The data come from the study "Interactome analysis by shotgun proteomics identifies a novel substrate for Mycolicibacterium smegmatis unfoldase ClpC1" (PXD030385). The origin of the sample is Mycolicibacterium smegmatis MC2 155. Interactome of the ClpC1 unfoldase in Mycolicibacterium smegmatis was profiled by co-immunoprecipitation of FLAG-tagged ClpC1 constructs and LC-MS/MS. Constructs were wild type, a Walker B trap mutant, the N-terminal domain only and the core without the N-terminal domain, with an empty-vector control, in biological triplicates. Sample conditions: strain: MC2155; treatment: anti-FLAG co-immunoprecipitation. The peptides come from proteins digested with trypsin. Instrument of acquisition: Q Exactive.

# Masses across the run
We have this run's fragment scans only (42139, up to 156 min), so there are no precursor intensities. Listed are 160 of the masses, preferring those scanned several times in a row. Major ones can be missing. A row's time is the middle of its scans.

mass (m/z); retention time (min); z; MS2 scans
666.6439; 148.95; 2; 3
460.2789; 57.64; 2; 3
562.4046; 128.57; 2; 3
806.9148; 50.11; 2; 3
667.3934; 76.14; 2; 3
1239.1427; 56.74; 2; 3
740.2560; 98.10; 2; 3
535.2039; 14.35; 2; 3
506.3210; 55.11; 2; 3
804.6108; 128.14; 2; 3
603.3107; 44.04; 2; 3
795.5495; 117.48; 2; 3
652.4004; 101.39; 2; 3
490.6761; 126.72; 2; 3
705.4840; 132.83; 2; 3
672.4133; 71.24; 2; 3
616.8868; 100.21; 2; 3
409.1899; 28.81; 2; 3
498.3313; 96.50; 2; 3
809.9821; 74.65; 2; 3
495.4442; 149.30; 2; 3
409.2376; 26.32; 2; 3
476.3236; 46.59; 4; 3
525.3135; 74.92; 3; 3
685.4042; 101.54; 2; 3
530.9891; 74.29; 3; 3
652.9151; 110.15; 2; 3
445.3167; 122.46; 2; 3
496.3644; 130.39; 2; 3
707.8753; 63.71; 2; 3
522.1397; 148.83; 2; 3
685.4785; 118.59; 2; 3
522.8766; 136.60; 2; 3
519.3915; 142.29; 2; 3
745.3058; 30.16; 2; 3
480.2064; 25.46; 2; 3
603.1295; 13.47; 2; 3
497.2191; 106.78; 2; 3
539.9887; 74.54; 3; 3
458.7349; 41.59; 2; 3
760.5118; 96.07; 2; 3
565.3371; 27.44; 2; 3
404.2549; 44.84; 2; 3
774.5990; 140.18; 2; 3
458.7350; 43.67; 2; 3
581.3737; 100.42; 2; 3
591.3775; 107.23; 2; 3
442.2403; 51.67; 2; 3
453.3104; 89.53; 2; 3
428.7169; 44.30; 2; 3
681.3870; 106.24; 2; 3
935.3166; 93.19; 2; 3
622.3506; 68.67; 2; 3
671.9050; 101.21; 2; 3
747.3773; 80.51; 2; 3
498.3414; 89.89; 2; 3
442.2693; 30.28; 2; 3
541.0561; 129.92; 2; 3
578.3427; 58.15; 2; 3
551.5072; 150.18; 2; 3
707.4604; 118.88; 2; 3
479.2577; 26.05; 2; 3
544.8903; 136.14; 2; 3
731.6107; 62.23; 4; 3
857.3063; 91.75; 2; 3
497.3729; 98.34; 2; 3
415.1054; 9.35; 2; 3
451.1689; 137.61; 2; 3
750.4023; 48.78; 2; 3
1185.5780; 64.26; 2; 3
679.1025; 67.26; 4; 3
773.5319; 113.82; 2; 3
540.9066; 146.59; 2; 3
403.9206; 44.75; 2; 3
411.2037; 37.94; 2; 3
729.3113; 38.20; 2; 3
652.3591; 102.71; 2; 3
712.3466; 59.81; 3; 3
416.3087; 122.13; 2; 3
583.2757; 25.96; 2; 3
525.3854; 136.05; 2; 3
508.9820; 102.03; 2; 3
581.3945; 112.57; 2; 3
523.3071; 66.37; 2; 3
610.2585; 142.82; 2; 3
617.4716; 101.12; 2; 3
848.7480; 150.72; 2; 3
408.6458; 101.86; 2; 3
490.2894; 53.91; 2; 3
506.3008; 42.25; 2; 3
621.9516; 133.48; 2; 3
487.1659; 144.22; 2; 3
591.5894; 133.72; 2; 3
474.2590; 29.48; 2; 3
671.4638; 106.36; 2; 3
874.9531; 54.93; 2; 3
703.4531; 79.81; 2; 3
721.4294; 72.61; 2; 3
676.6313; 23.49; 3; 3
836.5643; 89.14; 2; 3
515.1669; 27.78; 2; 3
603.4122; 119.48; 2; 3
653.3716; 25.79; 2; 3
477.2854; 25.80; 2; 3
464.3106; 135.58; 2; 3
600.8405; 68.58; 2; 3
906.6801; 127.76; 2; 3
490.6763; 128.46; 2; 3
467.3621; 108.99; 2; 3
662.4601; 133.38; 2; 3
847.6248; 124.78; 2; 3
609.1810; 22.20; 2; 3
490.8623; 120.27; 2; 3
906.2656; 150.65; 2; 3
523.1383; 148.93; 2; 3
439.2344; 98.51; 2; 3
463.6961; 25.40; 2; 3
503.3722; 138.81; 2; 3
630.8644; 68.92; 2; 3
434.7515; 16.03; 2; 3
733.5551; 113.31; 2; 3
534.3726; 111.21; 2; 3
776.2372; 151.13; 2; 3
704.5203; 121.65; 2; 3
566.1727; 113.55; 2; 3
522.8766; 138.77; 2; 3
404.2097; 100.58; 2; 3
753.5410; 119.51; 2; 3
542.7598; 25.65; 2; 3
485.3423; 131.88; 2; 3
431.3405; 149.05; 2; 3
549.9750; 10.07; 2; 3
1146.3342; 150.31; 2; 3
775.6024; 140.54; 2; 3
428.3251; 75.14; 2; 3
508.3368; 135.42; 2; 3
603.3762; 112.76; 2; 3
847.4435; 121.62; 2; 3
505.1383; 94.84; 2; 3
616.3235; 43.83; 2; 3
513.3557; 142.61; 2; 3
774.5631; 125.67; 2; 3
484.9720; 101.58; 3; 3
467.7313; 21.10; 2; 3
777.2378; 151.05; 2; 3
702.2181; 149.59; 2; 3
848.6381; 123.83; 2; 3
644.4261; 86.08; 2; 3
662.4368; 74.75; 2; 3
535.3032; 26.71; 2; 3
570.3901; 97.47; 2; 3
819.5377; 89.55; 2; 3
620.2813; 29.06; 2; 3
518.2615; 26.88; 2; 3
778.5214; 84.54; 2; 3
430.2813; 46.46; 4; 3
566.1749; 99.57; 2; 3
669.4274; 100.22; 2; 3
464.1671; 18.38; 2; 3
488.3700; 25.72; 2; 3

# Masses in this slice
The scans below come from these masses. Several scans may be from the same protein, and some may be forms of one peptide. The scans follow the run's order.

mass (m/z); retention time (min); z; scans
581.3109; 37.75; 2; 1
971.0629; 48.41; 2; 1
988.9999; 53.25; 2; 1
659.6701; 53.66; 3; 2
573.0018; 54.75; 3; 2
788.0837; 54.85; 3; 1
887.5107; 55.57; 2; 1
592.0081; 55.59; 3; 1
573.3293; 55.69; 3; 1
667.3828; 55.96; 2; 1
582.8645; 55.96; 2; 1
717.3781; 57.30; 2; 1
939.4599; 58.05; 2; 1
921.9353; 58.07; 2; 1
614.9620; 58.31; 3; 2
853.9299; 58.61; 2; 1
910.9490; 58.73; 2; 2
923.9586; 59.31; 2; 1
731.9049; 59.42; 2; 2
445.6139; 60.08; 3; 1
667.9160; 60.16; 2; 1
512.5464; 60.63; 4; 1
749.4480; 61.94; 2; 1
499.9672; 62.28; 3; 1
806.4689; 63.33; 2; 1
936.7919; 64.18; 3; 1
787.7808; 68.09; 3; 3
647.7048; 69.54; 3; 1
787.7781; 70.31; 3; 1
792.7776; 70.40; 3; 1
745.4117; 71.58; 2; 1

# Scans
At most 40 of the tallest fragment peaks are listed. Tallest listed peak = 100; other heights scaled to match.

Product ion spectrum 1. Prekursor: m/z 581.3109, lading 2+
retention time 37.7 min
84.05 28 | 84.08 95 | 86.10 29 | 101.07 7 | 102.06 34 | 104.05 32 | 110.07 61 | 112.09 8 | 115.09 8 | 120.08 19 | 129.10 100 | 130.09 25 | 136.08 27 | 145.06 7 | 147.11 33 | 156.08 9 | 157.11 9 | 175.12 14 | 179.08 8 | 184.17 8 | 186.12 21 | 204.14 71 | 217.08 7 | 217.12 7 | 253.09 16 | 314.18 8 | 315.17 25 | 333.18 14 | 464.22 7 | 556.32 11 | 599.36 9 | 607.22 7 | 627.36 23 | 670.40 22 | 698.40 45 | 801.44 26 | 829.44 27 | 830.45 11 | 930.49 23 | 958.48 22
Peaks accounted for:
y1-H2O 129.10
Imm-K-NH3 84.08
y2 204.14
b7 698.40
Imm-E 102.06
y1 147.11
Imm-M 104.05
Imm-L/I 86.10
Imm-E-H2O 84.05
b8 829.44
a8 801.44
y1-NH3 130.09
y3-H2O 315.17
b6 627.36
a9 930.49
b9 958.48
a7 670.40
y2-H2O 186.12
y3 333.18
b5 556.32
a6 599.36
Imm-R-NH3 112.09
y4 464.22
Candidates:
#1 RNLTAAAMEGK [0.99]

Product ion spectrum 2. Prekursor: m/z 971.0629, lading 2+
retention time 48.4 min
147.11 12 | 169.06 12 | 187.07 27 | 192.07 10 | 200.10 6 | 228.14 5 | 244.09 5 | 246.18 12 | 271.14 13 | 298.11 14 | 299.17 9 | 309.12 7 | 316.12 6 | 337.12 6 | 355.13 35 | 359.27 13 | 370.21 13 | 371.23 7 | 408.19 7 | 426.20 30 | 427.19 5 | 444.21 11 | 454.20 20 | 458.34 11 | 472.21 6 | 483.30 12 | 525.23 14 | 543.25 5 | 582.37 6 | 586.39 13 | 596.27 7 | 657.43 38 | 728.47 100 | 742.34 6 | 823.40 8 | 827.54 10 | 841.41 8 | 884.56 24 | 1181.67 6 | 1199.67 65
Peaks accounted for:
b4-H2O 355.13
b2 187.07
b5-H2O 454.20
b3-H2O 298.11
b6-H2O 525.23
int AAQ 271.14
int VAAQ 370.21
b2-H2O 169.06
a5 444.21
int AQV 299.17
b9 841.41
b9-H2O 823.40
b7-H2O 596.27
b8 742.34
b5 472.21
b12 1181.67
b3 316.12
b6 543.25
int GVA 228.14
int GEG 244.09
Candidates:
#1 EGEGVAAQVLVKLGAELTR via the M+1 peak [0.85]

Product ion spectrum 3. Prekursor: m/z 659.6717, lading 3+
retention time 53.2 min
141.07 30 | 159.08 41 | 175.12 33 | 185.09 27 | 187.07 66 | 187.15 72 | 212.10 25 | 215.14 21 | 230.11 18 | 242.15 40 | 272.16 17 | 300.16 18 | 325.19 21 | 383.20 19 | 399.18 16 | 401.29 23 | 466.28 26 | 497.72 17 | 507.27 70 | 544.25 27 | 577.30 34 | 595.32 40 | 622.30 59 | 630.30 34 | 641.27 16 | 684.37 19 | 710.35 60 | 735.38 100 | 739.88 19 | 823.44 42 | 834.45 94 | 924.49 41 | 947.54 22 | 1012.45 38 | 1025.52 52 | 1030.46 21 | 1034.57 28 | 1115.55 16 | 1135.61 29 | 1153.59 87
Peaks accounted for:
y6 735.38
y7 834.45
y4 507.27
y5 622.30
b11-H2O 1012.45
y1 175.12
y10 1135.61
y9 1034.57
b6 544.25
y8 947.54
b11 1030.46
b7-NH3 641.27
Candidates:
#1 RGGESGNPSTSLVLDQFGR [0.99]

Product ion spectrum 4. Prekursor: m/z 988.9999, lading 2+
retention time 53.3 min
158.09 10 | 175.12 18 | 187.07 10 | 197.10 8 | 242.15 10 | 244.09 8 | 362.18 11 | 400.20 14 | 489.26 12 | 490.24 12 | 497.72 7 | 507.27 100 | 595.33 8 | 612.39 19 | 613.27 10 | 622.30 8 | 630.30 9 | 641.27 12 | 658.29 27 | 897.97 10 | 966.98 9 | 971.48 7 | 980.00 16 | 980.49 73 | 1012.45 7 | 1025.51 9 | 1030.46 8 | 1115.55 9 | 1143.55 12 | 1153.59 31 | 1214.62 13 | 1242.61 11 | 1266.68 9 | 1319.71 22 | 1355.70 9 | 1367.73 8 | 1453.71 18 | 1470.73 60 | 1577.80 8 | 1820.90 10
Same neutral mass as scan 3, at another charge and at about the same time. The peaks in common include that scan's b11, y1, y4 and y5.
Peaks accounted for:
y4 507.27
precursor-NH3++ 980.49
b15 1470.73
b7 658.29
y12 1319.71
y1 175.12
b15-NH3 1453.71
precursor-H2O++ 980.00
b4 400.20
a13 1214.62
b7-NH3 641.27
y4-NH3 490.24
b12 1143.55
y4-H2O 489.26
b13 1242.61
y3-NH3 362.18
y18 1820.90
y1-NH3 158.09
int GE 187.07
a12 1115.55
a7 630.30
b14 1355.70
y5 622.30
y15 1577.80
b2-NH3 197.10
int DQ 244.09
b11 1030.46
b11-H2O 1012.45
Candidates:
#1 RGGESGNPSTSLVLDQFGR [0.99]

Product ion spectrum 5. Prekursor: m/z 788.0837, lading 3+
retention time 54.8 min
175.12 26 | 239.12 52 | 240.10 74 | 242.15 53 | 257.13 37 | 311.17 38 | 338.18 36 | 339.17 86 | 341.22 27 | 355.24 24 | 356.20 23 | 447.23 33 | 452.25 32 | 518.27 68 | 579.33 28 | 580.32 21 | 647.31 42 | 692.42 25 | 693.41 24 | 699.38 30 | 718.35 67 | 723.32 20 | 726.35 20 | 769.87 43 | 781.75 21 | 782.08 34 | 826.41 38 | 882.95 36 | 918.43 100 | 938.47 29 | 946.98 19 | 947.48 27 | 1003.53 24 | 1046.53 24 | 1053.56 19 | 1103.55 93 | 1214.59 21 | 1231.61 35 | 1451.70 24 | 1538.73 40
Peaks accounted for:
y10 918.43
y12 1103.55
b3-NH3 339.17
b2-NH3 240.10
y6 518.27
y8 718.35
int IQ 242.15
b2-H2O 239.12
y16++ 769.87
y7 647.31
y16 1538.73
y17++ 826.41
b2 257.13
y18++ 882.95
b3-H2O 338.18
y13 1231.61
precursor-NH3+++ 782.08
y5 447.23
b4-NH3 452.25
y19-NH3++ 938.47
b5-H2O 579.33
int QVI 341.22
y19++ 13C 947.48
y1 175.12
b6-H2O 692.42
y11 1046.53
y20++ 1003.53
y15 1451.70
int IQL 355.24
b3 356.20
precursor-H2O+++ 781.75
y13-NH3 1214.59
y15++ 726.35
y19++ 946.98
Candidates:
#1 QQVIQLLSGYQGKEAAEAGTGGR via the M+1 peak [0.99]

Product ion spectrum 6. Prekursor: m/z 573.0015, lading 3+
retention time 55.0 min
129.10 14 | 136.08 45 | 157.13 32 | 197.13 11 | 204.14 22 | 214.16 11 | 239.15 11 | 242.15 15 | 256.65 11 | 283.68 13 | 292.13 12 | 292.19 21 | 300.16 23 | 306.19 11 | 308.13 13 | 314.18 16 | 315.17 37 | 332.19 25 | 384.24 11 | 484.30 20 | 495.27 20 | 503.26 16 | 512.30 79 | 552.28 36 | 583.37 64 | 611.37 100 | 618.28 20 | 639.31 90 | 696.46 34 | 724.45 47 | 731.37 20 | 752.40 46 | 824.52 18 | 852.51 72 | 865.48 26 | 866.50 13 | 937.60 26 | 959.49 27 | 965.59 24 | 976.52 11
Peaks accounted for:
b5 611.37
y6 639.31
b4 512.30
b7 852.51
a5 583.37
b6 724.45
y7 752.40
Imm-Y 136.08
y3-NH3 315.17
y5 552.28
a6 696.46
a8 937.60
y8 865.48
y3 332.19
b8 965.59
y2 204.14
a4 484.30
a7 824.52
y3-H2O 314.18
int IQ 242.15
y1-H2O 129.10
int SGY 308.13
b3 384.24
int IQ-CO 214.16
b4++ 256.65
b5++ 306.19
y9-NH3 976.52
b2-NH3 239.15
Candidates:
#1 VRQQVIQLLSGYQGK [0.99]
Further peaks fit a co-eluting peptide: AIDLIDEAGAR (2+), giving b3 300.16, y5 503.26, y6 618.28, y7 731.37, y9 959.49

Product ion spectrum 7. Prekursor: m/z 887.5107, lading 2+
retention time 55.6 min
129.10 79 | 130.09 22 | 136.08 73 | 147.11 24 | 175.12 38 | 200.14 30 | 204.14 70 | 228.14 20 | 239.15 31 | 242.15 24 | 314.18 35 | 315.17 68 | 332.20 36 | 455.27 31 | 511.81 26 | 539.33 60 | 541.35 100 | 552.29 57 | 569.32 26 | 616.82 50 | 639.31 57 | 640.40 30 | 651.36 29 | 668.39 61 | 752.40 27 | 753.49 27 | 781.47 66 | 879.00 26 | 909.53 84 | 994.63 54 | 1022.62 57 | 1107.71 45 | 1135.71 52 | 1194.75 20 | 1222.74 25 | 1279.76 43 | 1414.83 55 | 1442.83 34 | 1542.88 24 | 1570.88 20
Peaks accounted for: none
Candidates: unassigned

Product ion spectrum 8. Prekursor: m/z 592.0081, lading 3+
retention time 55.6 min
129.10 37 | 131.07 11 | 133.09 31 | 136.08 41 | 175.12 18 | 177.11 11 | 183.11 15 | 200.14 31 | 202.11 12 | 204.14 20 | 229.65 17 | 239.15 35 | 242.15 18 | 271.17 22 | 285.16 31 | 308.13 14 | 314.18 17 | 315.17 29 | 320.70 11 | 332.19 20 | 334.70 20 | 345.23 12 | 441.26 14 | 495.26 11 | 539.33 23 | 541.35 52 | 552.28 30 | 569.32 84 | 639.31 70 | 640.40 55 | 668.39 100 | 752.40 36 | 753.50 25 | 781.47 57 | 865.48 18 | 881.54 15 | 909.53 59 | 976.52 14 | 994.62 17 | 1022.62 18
Against scan 6, the neutral mass is about 57.02 Da heavier. The peaks in common include scan 6's y2, y3, y5, y6, y7 and y8. Shifted by that mass, divided by the ion's charge: that scan's b3 to 441.26, b4 to 569.32, b4++ to 285.16, b5 to 668.39, b5++ to 334.70.
Peaks accounted for:
b5 668.39
b4 569.32
y6 639.31
b7 909.53
b6 781.47
Imm-Y 136.08
a1 129.10
y7 752.40
b4++ 285.16
y5 552.28
y3-NH3 315.17
y3 332.19
y2 204.14
b5++ 334.70
b8 1022.62
y8 865.48
int IQ 242.15
y3-H2O 314.18
a8 994.62
a7 881.54
b3 441.26
y9-NH3 976.52
int SGY 308.13
y4 495.26
Candidates:
#1 [Carbamidomethyl]-VRQQVIQLLSGYQGK [0.65]

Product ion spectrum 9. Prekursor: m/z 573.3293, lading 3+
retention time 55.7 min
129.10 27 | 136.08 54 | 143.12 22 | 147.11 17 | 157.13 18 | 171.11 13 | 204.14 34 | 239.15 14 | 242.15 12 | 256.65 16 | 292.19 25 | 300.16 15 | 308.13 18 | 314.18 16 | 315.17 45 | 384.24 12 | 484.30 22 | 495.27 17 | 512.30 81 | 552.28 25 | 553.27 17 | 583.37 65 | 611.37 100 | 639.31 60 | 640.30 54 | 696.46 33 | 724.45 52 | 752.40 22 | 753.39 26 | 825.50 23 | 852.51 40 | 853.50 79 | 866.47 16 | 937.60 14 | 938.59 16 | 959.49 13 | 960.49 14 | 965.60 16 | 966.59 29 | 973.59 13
Peaks accounted for:
b5 611.37
b4 512.30
a5 583.37
y6 640.30
Imm-Y 136.08
b6 724.45
y3-H2O 315.17
b7 852.51
y2 204.14
a6 696.46
y1-H2O 129.10
y7 753.39
a4 484.30
int SGY 308.13
y5 553.27
y1 147.11
b4-NH3 495.27
y8 866.47
b8 965.60
b4++ 256.65
a8 937.60
b2-NH3 239.15
int IQ 242.15
b3 384.24
Candidates:
#1 VRQQVIQLLSGYQ[Deamidated]GK [0.30]
#2 VRQQVIQ[Deamidated]LLSGYQGK [0.20]
Positional isomers that this scan does not fully resolve.

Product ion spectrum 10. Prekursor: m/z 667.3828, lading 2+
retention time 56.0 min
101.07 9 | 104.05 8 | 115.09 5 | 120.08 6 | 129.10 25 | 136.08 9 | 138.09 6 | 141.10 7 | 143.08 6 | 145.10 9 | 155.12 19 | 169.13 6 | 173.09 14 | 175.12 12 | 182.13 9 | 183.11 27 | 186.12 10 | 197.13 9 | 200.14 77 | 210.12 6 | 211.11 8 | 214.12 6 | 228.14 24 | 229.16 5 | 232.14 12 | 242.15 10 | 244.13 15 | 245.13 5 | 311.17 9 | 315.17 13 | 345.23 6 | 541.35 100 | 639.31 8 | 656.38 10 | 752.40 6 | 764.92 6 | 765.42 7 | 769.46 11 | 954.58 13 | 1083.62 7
Relative to scan 6, this peptide measures about 383.23 Da lighter. The peaks in common include that scan's y6 and y7. Shifted by that mass: that scan's b5 to 228.14 (b2 here).
Peaks accounted for:
a2 200.14
y1-H2O 129.10
b2 228.14
y3-NH3 315.17
y2-H2O 186.12
a1 101.07
Imm-Y 136.08
b2-NH3 211.11
y6 639.31
b2-H2O 210.12
y7 752.40
Candidates:
#1 QVIQLLSGYQGK [0.80]

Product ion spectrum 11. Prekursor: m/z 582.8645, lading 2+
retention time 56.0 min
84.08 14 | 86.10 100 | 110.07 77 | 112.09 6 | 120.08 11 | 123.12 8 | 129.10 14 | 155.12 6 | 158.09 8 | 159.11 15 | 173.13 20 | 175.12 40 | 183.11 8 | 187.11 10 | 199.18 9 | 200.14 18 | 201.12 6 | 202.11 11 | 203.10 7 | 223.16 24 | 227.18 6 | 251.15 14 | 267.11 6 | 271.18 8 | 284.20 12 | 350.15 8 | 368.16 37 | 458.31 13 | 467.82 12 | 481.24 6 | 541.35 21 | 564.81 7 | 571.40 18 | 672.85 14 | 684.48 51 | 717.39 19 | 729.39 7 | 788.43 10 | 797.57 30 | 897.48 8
Peaks accounted for:
Imm-L/I 86.10
Imm-H 110.07
y6 684.48
y1 175.12
b3 368.16
y7 797.57
int HI-CO 223.16
y5 571.40
int HI 251.15
y4 458.31
y8++ 467.82
int LLG 284.20
int IL-CO 199.18
y2-NH3 271.18
y1-NH3 158.09
b3-H2O 350.15
a2 203.10
int EH 267.11
int IL 227.18
b4 481.24
Imm-R-NH3 112.09
Candidates:
#1 TEHILLGLIR [0.99]

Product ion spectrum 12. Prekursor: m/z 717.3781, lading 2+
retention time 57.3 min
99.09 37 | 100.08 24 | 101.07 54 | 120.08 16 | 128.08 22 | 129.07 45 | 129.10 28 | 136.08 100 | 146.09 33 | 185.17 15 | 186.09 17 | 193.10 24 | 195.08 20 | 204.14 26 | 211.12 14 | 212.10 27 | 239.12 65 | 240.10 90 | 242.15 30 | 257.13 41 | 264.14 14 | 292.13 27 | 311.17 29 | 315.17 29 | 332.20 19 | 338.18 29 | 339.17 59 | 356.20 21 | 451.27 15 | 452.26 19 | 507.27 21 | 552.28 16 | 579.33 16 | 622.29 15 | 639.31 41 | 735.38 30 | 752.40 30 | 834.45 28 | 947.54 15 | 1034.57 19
Relative to scan 4, the neutral mass is about 543.24 Da lighter. Recurring here: that scan's y4 and y5. Shifted by that mass: that scan's y15 to 1034.57 (y9 here).
Peaks accounted for:
Imm-Q 101.07
y6 735.38
y7 834.45
b2 212.10
y4 507.27
b2-NH3 195.08
y9 1034.57
Imm-F 120.08
y5 622.29
y8 947.54
Candidates:
#1 NPSTSLVLDQFGR [0.99]

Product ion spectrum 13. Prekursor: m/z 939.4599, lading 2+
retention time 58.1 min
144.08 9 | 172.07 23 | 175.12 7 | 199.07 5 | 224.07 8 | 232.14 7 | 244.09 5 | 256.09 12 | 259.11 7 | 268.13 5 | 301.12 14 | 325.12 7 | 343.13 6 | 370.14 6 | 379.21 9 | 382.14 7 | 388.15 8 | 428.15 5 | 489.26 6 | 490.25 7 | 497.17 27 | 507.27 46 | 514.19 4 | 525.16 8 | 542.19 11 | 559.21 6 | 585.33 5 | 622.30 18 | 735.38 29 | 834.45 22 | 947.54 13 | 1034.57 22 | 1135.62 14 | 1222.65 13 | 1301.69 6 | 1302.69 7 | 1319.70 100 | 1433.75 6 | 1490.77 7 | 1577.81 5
Against scan 4, the neutral mass is about 99.08 Da lighter. Shared peaks include scan 4's y1, y4, y5, y12 and y15. Shifted by that mass: scan 4's b4 to 301.12 (b3 here), b7 to 559.21 (b6 here).
Peaks accounted for:
y12 1319.70
y4 507.27
y6 735.38
b2 172.07
y7 834.45
y9 1034.57
y5 622.30
y10 1135.62
b3 301.12
y8 947.54
y11 1222.65
b6-NH3 542.19
a2 144.08
y3 379.21
b4 388.15
y1 175.12
y14 1490.77
y2 232.14
int SGN 259.11
y12-H2O 13C 1302.69
y4-NH3 490.25
y12-H2O 1301.69
y13 1433.75
b6 559.21
b4-H2O 370.14
y4-H2O 489.26
y15 1577.81
int PSTSLV 585.33
int DQ 244.09
Candidates:
#1 [Carbamidomethyl]-GGESGNPSTSLVLDQFGR [0.65]

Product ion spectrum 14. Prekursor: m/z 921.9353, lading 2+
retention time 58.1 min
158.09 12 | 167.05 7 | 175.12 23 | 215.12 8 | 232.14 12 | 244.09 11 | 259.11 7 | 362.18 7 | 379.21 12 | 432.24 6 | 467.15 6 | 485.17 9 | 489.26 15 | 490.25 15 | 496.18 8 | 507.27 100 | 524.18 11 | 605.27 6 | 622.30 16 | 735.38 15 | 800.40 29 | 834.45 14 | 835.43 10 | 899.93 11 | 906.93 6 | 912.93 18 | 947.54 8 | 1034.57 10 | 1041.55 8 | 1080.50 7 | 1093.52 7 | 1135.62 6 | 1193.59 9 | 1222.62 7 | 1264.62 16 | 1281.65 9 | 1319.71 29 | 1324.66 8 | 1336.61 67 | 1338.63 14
Peaks accounted for: none
Candidates: no peptide assigned

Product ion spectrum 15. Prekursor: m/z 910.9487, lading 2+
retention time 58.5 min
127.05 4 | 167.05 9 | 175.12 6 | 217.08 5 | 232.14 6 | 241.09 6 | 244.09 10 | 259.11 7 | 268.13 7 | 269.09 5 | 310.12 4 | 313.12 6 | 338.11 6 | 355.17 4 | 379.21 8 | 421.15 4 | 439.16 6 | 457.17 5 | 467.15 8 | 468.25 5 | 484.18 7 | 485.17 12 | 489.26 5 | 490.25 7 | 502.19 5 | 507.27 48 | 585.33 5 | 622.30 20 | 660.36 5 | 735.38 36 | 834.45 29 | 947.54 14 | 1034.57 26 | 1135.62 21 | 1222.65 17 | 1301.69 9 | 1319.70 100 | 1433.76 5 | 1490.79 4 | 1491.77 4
Compared with scan 4, the neutral mass is about 156.10 Da lighter. Shared peaks include scan 4's y1, y4, y5 and y12. Moved by the same mass: that scan's b4 to 244.09 (b3 here), b7 to 502.19 (b6 here).
Peaks accounted for:
y12 1319.70
y4 507.27
y6 735.38
y7 834.45
y9 1034.57
y10 1135.62
y5 622.30
y11 1222.65
y8 947.54
b6-NH3 485.17
b3 244.09
y12-H2O 1301.69
y3 379.21
int SGN 259.11
b6-H2O 484.18
y4-NH3 490.25
int SGN-H2O 241.09
y1 175.12
y2 232.14
b4-H2O 313.12
y12++ 660.36
y4-H2O 489.26
int ES 217.08
b6 502.19
int PSTSLV 585.33
Candidates:
#1 GGESGNPSTSLVLDQFGR [0.99]

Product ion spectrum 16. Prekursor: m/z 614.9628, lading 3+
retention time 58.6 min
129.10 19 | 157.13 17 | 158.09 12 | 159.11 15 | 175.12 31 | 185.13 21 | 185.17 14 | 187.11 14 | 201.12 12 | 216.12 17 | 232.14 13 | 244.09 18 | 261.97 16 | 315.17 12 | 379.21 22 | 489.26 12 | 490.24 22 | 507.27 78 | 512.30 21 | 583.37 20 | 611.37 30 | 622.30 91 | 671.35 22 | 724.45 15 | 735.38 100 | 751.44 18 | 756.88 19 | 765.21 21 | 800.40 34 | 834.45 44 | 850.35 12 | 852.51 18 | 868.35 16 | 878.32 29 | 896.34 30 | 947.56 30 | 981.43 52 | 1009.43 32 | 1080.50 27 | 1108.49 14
Peaks accounted for: none
Candidates: none found

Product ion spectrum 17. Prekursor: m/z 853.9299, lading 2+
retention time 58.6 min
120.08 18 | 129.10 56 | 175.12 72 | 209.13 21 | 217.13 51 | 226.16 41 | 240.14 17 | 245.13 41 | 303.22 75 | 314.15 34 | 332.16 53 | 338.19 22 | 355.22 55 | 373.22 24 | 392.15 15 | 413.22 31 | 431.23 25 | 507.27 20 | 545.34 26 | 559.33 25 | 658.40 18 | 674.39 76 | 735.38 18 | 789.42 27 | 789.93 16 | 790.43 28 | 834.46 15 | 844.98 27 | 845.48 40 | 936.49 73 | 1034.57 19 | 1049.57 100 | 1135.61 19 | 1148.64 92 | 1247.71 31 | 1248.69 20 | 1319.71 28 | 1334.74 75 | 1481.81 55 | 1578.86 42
Relative to scan 15, this peptide measures about 114.04 Da lighter. Shared peaks include that scan's y1, y4, y6, y7, y9, y10 and y12.
Peaks accounted for:
y1 175.12
y12 1319.71
y4 507.27
y10 1135.61
y9 1034.57
y6 735.38
Imm-F 120.08
y7 834.46
Candidates:
#1 ESGNPSTSLVLDQFGR [0.90]

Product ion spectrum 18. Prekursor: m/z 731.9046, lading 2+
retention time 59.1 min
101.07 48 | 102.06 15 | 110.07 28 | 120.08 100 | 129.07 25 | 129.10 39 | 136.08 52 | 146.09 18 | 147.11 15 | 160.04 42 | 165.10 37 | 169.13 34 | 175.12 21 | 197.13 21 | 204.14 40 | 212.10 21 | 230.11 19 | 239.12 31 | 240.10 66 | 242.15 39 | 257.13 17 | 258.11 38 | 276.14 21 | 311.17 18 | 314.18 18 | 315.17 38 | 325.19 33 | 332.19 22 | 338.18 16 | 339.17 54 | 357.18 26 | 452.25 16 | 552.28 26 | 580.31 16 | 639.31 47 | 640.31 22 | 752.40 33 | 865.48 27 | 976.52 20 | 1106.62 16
Against scan 6, this peptide measures about 254.19 Da lighter. The peaks in common include scan 6's y2, y3, y5, y6, y7 and y8. Moved by the same mass: that scan's b4 to 258.11 (b2 here), b5 to 357.18 (b3 here).
Peaks accounted for:
b2-H2O 240.10
b3-H2O 339.17
Imm-Y 136.08
Imm-Q 101.07
y6 639.31
y2 204.14
y1-H2O 129.10
int IQ 242.15
y3-NH3 315.17
b2 258.11
y7 752.40
y8 865.48
y5 552.28
b3 357.18
y3 332.19
y9-NH3 976.52
a2 230.11
y3-H2O 314.18
b5-H2O 580.31
y10 1106.62
b4-H2O 452.25
y1 147.11
a1 102.06
Candidates:
#1 Q[Deamidated]QVIQLLSGYQGK [0.70]
#2 QQ[Deamidated]VIQLLSGYQGK [0.25]
Positional isomers that this scan does not fully resolve.

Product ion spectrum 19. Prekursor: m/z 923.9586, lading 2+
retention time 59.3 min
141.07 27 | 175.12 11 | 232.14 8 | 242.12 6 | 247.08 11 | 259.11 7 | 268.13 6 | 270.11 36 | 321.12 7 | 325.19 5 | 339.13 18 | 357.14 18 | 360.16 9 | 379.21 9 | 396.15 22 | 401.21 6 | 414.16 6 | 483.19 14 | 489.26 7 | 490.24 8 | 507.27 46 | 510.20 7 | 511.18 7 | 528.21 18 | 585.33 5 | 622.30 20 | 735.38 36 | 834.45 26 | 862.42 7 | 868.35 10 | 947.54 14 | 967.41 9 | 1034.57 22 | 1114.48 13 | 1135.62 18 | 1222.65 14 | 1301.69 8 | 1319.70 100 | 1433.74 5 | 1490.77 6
Relative to scan 15, the neutral mass is about 26.02 Da heavier. Shared peaks include that scan's y5, y6, y7, y8, y9, y10, y11 and y12. Moved by the same mass: that scan's b3 to 270.11, b6 to 528.21.
Peaks accounted for:
y12 1319.70
y4 507.27
y6 735.38
b3 270.11
b2 141.07
y7 834.45
y9 1034.57
b5-H2O 396.15
y5 622.30
b6 528.21
y10 1135.62
b4 357.14
b4-H2O 339.13
y11 1222.65
y8 947.54
y1 175.12
y3 379.21
y12-H2O 1301.69
y2 232.14
y4-NH3 490.24
y4-H2O 489.26
b6-NH3 511.18
int SGN 259.11
b6-H2O 510.20
b5 414.16
y14 1490.77
a3 242.12
int PSTSLV 585.33
y13 1433.74
Candidates:
#1 [Delta:H(2)C(2)]-GGESGNPSTSLVLDQFGR [0.85]

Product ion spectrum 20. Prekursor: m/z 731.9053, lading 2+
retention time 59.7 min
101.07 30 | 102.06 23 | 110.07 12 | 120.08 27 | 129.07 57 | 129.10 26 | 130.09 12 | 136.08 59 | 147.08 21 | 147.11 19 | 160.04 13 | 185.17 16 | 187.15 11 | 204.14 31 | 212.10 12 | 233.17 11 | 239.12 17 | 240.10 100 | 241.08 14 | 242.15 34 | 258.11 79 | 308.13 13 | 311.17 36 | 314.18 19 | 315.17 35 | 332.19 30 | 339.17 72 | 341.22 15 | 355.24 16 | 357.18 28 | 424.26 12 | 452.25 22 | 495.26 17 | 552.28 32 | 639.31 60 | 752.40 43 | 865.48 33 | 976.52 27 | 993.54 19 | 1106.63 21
Relative to scan 6, the neutral mass is about 254.19 Da lighter. The peaks in common include scan 6's y2, y3, y5, y6, y7 and y8. Shifted by that mass: that scan's b4 to 258.11 (b2 here), b5 to 357.18 (b3 here).
Peaks accounted for:
b2-H2O 240.10
b2 258.11
b3-H2O 339.17
y6 639.31
Imm-Y 136.08
y7 752.40
y3-NH3 315.17
int IQ 242.15
y8 865.48
y5 552.28
y2 204.14
y3 332.19
Imm-Q 101.07
b3 357.18
y9-NH3 976.52
y1-H2O 129.10
a1 102.06
b4-H2O 452.25
y10 1106.63
y3-H2O 314.18
y1 147.11
y9 993.54
y4 495.26
int IQL 355.24
int QVI 341.22
b2-NH3 241.08
int SGY 308.13
y1-NH3 130.09
Candidates:
#1 Q[Deamidated]QVIQLLSGYQGK [0.75]
#2 QQ[Deamidated]VIQLLSGYQGK [0.20]
Positional isomers that this scan does not fully resolve.

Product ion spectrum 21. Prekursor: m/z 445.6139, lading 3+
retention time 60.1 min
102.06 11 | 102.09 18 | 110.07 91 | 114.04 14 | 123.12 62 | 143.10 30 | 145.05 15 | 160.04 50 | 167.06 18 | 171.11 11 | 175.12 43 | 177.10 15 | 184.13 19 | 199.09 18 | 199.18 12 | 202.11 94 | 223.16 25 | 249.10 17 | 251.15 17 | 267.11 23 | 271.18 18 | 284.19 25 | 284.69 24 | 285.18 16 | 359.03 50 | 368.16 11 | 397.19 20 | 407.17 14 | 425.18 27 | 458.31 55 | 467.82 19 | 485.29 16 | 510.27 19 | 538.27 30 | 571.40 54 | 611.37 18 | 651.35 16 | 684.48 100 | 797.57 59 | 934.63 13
Compared with scan 11, this peptide measures about 170.11 Da heavier. The peaks in common include scan 11's y1, y4, y5, y6, y7 and y8++. Moved by the same mass: that scan's b3 to 538.27 (b5 here), b4 to 651.35 (b6 here).
Peaks accounted for:
y6 684.48
Imm-H 110.07
y7 797.57
y4 458.31
y5 571.40
y1 175.12
b5 538.27
int GTEH 425.18
int HI-CO 223.16
int EH 267.11
y8++ 467.82
a5 510.27
y2-NH3 271.18
y11++ 611.37
int EH-H2O 249.10
int HI 251.15
b6 651.35
y8 934.63
b2 171.11
Imm-E 102.06
int TEH 368.16
Candidates:
#1 IGTEHILLGLIR [0.99]

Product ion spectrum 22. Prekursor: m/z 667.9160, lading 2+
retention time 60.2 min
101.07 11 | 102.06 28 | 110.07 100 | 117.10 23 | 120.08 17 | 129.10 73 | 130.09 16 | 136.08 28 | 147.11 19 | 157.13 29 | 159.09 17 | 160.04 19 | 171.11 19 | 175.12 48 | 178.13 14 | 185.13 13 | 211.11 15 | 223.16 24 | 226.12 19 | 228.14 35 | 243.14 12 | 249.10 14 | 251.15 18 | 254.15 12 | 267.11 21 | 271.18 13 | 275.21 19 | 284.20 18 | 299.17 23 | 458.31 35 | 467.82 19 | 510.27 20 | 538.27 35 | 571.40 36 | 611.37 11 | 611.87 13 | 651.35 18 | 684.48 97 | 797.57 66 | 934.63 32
The same neutral mass as scan 21, at another charge and at about the same time. Recurring here: scan 21's y1, y4, y5, y6, y7, y8, y8++ and y11++.
Peaks accounted for:
Imm-H 110.07
y6 684.48
y7 797.57
y1 175.12
y5 571.40
y4 458.31
b5 538.27
y8 934.63
Imm-E 102.06
int HI-CO 223.16
int EH 267.11
a5 510.27
y8++ 467.82
b2 171.11
int LLG 284.20
int HI 251.15
b6 651.35
int EH-H2O 249.10
y2-NH3 271.18
y11++ 13C 611.87
b3-H2O 254.15
y11++ 611.37
Candidates:
#1 IGTEHILLGLIR [0.99]

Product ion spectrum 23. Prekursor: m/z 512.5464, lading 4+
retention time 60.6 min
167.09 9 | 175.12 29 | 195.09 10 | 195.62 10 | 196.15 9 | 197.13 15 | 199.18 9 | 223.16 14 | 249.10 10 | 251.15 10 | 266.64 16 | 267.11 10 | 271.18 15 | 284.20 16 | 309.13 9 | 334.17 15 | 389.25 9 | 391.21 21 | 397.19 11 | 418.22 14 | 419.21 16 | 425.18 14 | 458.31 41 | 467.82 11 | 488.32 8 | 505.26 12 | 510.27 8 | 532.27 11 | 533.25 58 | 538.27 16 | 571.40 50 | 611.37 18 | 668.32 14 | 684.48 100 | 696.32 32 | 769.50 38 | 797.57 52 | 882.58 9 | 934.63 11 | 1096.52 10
Against scan 21, the neutral mass is about 712.34 Da heavier. The peaks in common include that scan's y1, y4, y5, y6, y7, y8, y8++ and y11++.
Peaks accounted for:
y6 684.48
b5-NH3 533.25
y7 797.57
y5 571.40
y4 458.31
b6-NH3 696.32
y1 175.12
y11++ 611.37
b5-H2O++ 266.64
int LLG 284.20
b4-NH3 419.21
a3 271.18
int GTEH 425.18
int HI-CO 223.16
b4-H2O 418.22
y8++ 467.82
b5-H2O 532.27
y8 934.63
int EH 267.11
int GH 195.09
int EH-H2O 249.10
b10-NH3 1096.52
int HI 251.15
int GH-CO 167.09
int GHN 309.13
Candidates:
#1 QLGHNYIGTEHILLGLIR [0.90]

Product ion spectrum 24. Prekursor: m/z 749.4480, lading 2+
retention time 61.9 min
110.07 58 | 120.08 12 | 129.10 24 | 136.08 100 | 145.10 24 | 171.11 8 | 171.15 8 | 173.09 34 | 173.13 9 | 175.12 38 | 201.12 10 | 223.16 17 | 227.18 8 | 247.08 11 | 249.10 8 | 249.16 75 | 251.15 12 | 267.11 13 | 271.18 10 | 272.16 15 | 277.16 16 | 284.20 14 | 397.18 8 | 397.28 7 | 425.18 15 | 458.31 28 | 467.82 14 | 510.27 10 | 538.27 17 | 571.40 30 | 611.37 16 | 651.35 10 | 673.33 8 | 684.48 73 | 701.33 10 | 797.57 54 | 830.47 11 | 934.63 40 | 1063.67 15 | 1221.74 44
Relative to scan 21, this peptide measures about 163.06 Da heavier. The peaks in common include that scan's y1, y4, y5, y6, y7, y8, y8++ and y11++. Shifted by that mass: that scan's b5 to 701.33 (b6 here).
Peaks accounted for:
Imm-Y 136.08
a2 249.16
y6 684.48
Imm-H 110.07
y7 797.57
y11 1221.74
y8 934.63
y1 175.12
y5 571.40
y4 458.31
int HI-CO 223.16
b2 277.16
y11++ 611.37
y9 1063.67
int GTEH 425.18
int IGT 272.16
int LLG 284.20
y8++ 467.82
int EH 267.11
int HI 251.15
b6 701.33
y2-NH3 271.18
int EH-H2O 249.10
int IL 227.18
a6 673.33
int IG 171.11
int ILLG 397.28
Candidates:
#1 YIGTEHILLGLIR [0.99]

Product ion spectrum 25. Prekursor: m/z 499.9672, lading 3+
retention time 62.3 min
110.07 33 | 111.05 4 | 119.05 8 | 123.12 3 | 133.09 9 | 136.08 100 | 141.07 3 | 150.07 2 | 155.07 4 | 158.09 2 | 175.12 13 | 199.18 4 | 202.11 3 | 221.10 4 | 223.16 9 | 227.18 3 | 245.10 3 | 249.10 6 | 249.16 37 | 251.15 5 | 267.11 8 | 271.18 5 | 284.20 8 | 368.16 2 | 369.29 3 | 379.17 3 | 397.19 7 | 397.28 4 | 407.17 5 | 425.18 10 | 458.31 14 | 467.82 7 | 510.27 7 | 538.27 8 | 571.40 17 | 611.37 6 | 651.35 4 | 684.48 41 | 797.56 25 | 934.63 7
Same neutral mass as scan 24, in a different charge state and at about the same time. The peaks in common include that scan's y1, y4, y5, y6, y7, y8, y8++ and y11++.
Peaks accounted for:
Imm-Y 136.08
y6 684.48
a2 249.16
Imm-H 110.07
y7 797.56
y5 571.40
y4 458.31
y1 175.12
int GTEH 425.18
int HI-CO 223.16
int EH 267.11
int LLG 284.20
y8 934.63
y8++ 467.82
y11++ 611.37
int EH-H2O 249.10
y2-NH3 271.18
int HI 251.15
int IL-CO 199.18
int ILLG 397.28
int IL 227.18
y1-NH3 158.09
int TEH 368.16
Candidates:
#1 YIGTEHILLGLIR [0.99]

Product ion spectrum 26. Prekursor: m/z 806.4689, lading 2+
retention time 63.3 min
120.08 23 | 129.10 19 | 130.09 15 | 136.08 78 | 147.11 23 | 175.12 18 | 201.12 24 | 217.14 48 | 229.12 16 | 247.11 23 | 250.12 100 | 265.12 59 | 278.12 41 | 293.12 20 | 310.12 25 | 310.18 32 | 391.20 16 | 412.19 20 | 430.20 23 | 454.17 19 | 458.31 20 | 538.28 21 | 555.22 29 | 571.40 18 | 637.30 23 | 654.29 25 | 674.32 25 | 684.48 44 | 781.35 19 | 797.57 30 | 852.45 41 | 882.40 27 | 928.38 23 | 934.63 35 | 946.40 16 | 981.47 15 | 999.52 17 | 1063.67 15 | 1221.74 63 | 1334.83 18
Against scan 24, the neutral mass is about 114.04 Da heavier. Recurring here: that scan's y1, y4, y5, y6, y7, y8, y9 and y11. Moved by the same mass: that scan's b2 to 391.20 (b3 here).
Peaks accounted for:
a2 250.12
Imm-Y 136.08
y11 1221.74
y6 684.48
b2 278.12
y8 934.63
y7 797.57
y4 458.31
y5 571.40
y12 1334.83
y1 175.12
b3 391.20
y9 1063.67
Candidates:
#1 NYIGTEHILLGLIR [0.99]

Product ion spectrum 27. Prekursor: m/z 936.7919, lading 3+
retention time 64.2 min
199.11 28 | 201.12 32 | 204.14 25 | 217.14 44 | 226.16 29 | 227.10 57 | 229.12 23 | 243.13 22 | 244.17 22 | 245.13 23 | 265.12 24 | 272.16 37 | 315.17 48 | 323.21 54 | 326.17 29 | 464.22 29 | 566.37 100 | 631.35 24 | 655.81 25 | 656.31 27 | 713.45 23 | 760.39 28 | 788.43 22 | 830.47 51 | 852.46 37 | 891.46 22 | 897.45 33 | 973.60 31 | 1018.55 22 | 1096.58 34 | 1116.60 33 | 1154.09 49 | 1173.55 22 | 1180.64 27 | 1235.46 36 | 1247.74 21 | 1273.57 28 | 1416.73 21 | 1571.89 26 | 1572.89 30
Peaks accounted for:
y22++ 1154.09
y3-H2O 315.17
y21-H2O++ 1096.58
y4 464.22
y2 204.14
y9 891.46
Candidates:
#1 GGESGNPSTSLVLDQFGRN[Deamidated]LTAAAMEGK [0.45]
#2 GGESGNPSTSLVLDQ[Deamidated]FGRNLTAAAMEGK [0.10]
Positional isomers that this scan does not fully resolve.

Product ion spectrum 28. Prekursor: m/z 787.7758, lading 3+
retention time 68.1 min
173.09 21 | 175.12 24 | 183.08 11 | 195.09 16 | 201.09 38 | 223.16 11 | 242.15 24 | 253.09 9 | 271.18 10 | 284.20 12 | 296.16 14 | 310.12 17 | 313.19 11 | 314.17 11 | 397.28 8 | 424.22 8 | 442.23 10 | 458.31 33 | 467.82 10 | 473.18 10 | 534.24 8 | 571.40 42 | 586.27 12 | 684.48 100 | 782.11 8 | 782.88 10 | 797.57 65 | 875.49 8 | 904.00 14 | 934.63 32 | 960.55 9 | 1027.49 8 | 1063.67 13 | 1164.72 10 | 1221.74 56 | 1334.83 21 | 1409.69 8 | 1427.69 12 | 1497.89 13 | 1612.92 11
Against scan 23, the neutral mass is about 314.15 Da heavier. The peaks in common include scan 23's y1, y4, y5, y6, y7, y8 and y8++.
Peaks accounted for:
y6 684.48
y7 797.57
y11 1221.74
y5 571.40
b2 201.09
y4 458.31
y8 934.63
int LQ 242.15
y1 175.12
a2 173.09
y12 1334.83
int GHN[Deamidated] 310.12
int GH 195.09
b3-H2O 296.16
y16++ 904.00
y13 1497.89
y9 1063.67
int LLG 284.20
b13 1427.69
b3 314.17
y14 1612.92
b2-H2O 183.08
int ALQ 313.19
b14++ 782.88
y8++ 467.82
y2-NH3 271.18
int GHN[Deamidated]Y 473.18
b4 442.23
y10 1164.72
int HN[Deamidated] 253.09
y17++ 960.55
b9 1027.49
b4-H2O 424.22
b13-H2O 1409.69
y15++ 875.49
int ILLG 397.28
Candidates:
#1 EALQLGHN[Deamidated]YIGTEHILLGLIR [0.98]

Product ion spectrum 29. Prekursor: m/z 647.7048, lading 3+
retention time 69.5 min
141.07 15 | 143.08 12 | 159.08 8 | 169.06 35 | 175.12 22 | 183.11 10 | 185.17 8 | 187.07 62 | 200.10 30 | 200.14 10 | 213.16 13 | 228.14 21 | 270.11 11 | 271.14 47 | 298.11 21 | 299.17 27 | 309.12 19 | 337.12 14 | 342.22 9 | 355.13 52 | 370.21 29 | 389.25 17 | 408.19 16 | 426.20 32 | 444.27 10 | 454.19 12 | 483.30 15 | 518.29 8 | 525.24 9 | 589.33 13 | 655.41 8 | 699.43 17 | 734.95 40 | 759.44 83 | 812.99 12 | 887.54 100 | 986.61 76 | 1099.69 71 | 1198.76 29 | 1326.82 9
Peaks accounted for:
y8 887.54
y7 759.44
y9 986.61
y10 1099.69
b2 187.07
b4-H2O 355.13
int AAQ 271.14
y14++ 734.95
b2-H2O 169.06
int AQ 200.10
int VAAQ 370.21
y11 1198.76
int AQV 299.17
y1 175.12
b3-H2O 298.11
int QV 228.14
y3 389.25
y13++ 699.43
int VL 213.16
y5 589.33
int AA 143.08
y16++ 812.99
b5-H2O 454.19
y8++ 444.27
int QV-CO 200.14
y12 1326.82
b6-H2O 525.24
a2 159.08
int VL-CO 185.17
y4 518.29
Candidates:
#1 EGEGVAAQVLVKLGAELTR via the M+1 peak [0.99]

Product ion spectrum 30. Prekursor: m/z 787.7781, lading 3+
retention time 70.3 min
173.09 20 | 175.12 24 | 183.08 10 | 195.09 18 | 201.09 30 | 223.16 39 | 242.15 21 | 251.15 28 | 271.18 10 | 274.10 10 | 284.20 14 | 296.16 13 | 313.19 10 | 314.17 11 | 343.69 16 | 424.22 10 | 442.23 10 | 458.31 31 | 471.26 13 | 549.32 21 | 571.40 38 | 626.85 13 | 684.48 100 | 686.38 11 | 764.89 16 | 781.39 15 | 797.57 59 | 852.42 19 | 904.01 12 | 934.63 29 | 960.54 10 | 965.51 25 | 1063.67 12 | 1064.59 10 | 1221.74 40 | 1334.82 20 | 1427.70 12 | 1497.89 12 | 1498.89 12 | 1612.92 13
The same precursor as scan 28, but 2 min later. The peaks in common include scan 28's y8, y9, y11, y12, y13, y14, y16++ and y17++.
Peaks accounted for:
y6 684.48
y7 797.57
y11 1221.74
int HI-CO 223.16
y5 571.40
y4 458.31
b2 201.09
y8 934.63
int HI 251.15
y1 175.12
int LQ 242.15
a2 173.09
y12 1334.82
int GH 195.09
int LLG 284.20
y14 1612.92
b3-H2O 296.16
y9 1063.67
b13 1427.70
y16++ 904.01
y13 13C 1498.89
y13 1497.89
b3 314.17
int ALQ 313.19
b4 442.23
b2-H2O 183.08
b4-H2O 424.22
y17++ 960.54
y2-NH3 271.18
Candidates:
#1 EALQLGHN[Deamidated]YIGTEHILLGLIR [0.95]

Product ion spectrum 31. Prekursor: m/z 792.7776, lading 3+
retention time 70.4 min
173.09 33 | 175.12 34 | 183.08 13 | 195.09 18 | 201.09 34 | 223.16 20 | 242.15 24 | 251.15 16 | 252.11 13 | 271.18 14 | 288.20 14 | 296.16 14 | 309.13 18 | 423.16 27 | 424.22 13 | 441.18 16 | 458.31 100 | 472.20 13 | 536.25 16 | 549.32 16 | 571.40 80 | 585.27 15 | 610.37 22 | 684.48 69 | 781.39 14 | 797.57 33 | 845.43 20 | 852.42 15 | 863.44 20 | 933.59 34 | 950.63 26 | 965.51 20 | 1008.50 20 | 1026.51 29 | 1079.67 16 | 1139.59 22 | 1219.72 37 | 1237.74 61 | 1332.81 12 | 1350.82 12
Relative to scan 30, this peptide measures about 15.00 Da heavier. Recurring here: that scan's b2, y1, y4, y5, y6 and y7.
Peaks accounted for:
y4 458.31
y5 571.40
y6 684.48
y11 1237.74
y11-H2O 1219.72
y1 175.12
b2 201.09
y8-NH3 933.59
a2 173.09
y7 797.57
b9 1026.51
y8 950.63
int LQ 242.15
y11-H2O++ 610.37
b10 1139.59
b8-H2O 845.43
b8 863.44
b9-H2O 1008.50
int GH 195.09
int GHN 309.13
y9 1079.67
int GTEH[Oxidation] 441.18
b3-H2O 296.16
y2 288.20
y2-NH3 271.18
b2-H2O 183.08
b4-H2O 424.22
int GHNY 472.20
int HN 252.11
y12 1350.82
y12-H2O 1332.81
Candidates:
#1 EALQLGHNYIGTEH[Oxidation]ILLGLIR [0.90]

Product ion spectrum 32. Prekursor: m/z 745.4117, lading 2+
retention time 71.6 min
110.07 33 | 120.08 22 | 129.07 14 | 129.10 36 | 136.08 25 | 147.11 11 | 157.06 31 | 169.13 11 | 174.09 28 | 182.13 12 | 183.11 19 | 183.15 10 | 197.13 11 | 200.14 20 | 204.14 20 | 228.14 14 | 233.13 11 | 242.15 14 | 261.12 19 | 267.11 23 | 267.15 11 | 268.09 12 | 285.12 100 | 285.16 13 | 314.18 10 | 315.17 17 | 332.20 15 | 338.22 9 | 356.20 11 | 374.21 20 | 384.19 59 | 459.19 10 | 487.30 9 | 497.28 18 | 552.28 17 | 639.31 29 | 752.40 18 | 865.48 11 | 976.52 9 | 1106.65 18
Compared with scan 6, the neutral mass is about 227.17 Da lighter. Recurring here: that scan's y2, y3, y5, y6, y7 and y8. Moved by the same mass: that scan's b3 to 157.06 (b1 here), b4 to 285.12 (b2 here), b5 to 384.19 (b3 here), b6 to 497.28 (b4 here).
Peaks accounted for:
b2 285.12
b3 384.19
y1-H2O 129.10
b1 157.06
y6 639.31
Imm-Y 136.08
b2-H2O 267.11
y2 204.14
int QV-CO 200.14
b4 497.28
y7 752.40
y3-NH3 315.17
y5 552.28
y3 332.20
a1 129.07
int QV 228.14
int IQ 242.15
b2-NH3 268.09
y8 865.48
y1 147.11
a3 356.20
y3-H2O 314.18
y9-NH3 976.52
Candidates:
#1 [Formyl]-QQVIQLLSGYQGK [0.90]

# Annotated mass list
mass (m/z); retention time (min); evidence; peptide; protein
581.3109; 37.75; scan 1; RNLTAAAMEGK; clpC1
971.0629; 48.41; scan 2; EGEGVAAQVLVKLGAELTR via the M+1 peak; clpC1
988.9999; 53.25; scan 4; RGGESGNPSTSLVLDQFGR; clpC1
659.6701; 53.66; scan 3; RGGESGNPSTSLVLDQFGR; clpC1
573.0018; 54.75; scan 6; VRQQVIQLLSGYQGK; clpC1
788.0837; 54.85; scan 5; QQVIQLLSGYQGKEAAEAGTGGR via the M+1 peak; clpC1
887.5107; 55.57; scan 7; unknown; -
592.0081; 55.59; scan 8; [Carbamidomethyl]-VRQQVIQLLSGYQGK (uncertain); clpC1, if the peptide is right
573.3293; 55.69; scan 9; VRQQVIQLLSGYQ[Deamidated]GK (only a guess); clpC1, if the peptide is right
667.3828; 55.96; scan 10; QVIQLLSGYQGK (uncertain); clpC1, if the peptide is right
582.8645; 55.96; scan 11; TEHILLGLIR; clpC1
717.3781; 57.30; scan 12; NPSTSLVLDQFGR; clpC1
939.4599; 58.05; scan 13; [Carbamidomethyl]-GGESGNPSTSLVLDQFGR (uncertain); clpC1, if the peptide is right
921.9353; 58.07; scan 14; unknown; -
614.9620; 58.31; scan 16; unknown; -
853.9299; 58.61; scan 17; ESGNPSTSLVLDQFGR; clpC1
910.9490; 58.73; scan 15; GGESGNPSTSLVLDQFGR; clpC1
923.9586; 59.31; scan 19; [Delta:H(2)C(2)]-GGESGNPSTSLVLDQFGR; clpC1
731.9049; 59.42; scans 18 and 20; Q[Deamidated]QVIQLLSGYQGK (site uncertain); clpC1
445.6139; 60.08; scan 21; IGTEHILLGLIR; clpC1
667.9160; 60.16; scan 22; IGTEHILLGLIR; clpC1
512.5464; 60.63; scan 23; QLGHNYIGTEHILLGLIR; clpC1
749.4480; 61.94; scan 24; YIGTEHILLGLIR; clpC1
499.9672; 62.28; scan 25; YIGTEHILLGLIR; clpC1
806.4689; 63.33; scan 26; NYIGTEHILLGLIR; clpC1
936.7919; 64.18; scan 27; GGESGNPSTSLVLDQFGRN[Deamidated]LTAAAMEGK (only a guess); clpC1, if the peptide is right
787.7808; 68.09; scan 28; EALQLGHN[Deamidated]YIGTEHILLGLIR; clpC1
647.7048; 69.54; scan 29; EGEGVAAQVLVKLGAELTR via the M+1 peak; clpC1
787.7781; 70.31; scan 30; EALQLGHN[Deamidated]YIGTEHILLGLIR; clpC1
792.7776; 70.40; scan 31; EALQLGHNYIGTEH[Oxidation]ILLGLIR; clpC1
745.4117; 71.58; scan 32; [Formyl]-QQVIQLLSGYQGK; clpC1

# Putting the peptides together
- Scans 1, 2, 3, 4, 5, 6, 11, 12, 15, 17, 18, 19, 20, 21, 22, 23, 24, 25, 26, 28, 29, 30, 31 and 32: 15 peptides of ATP-dependent Clp protease ATP-binding subunit ClpC1 (clpC1, A0R574). These scans cover residues 94-186 of its 848 residues. Scans 8, 9, 10, 13 and 27 may belong here too.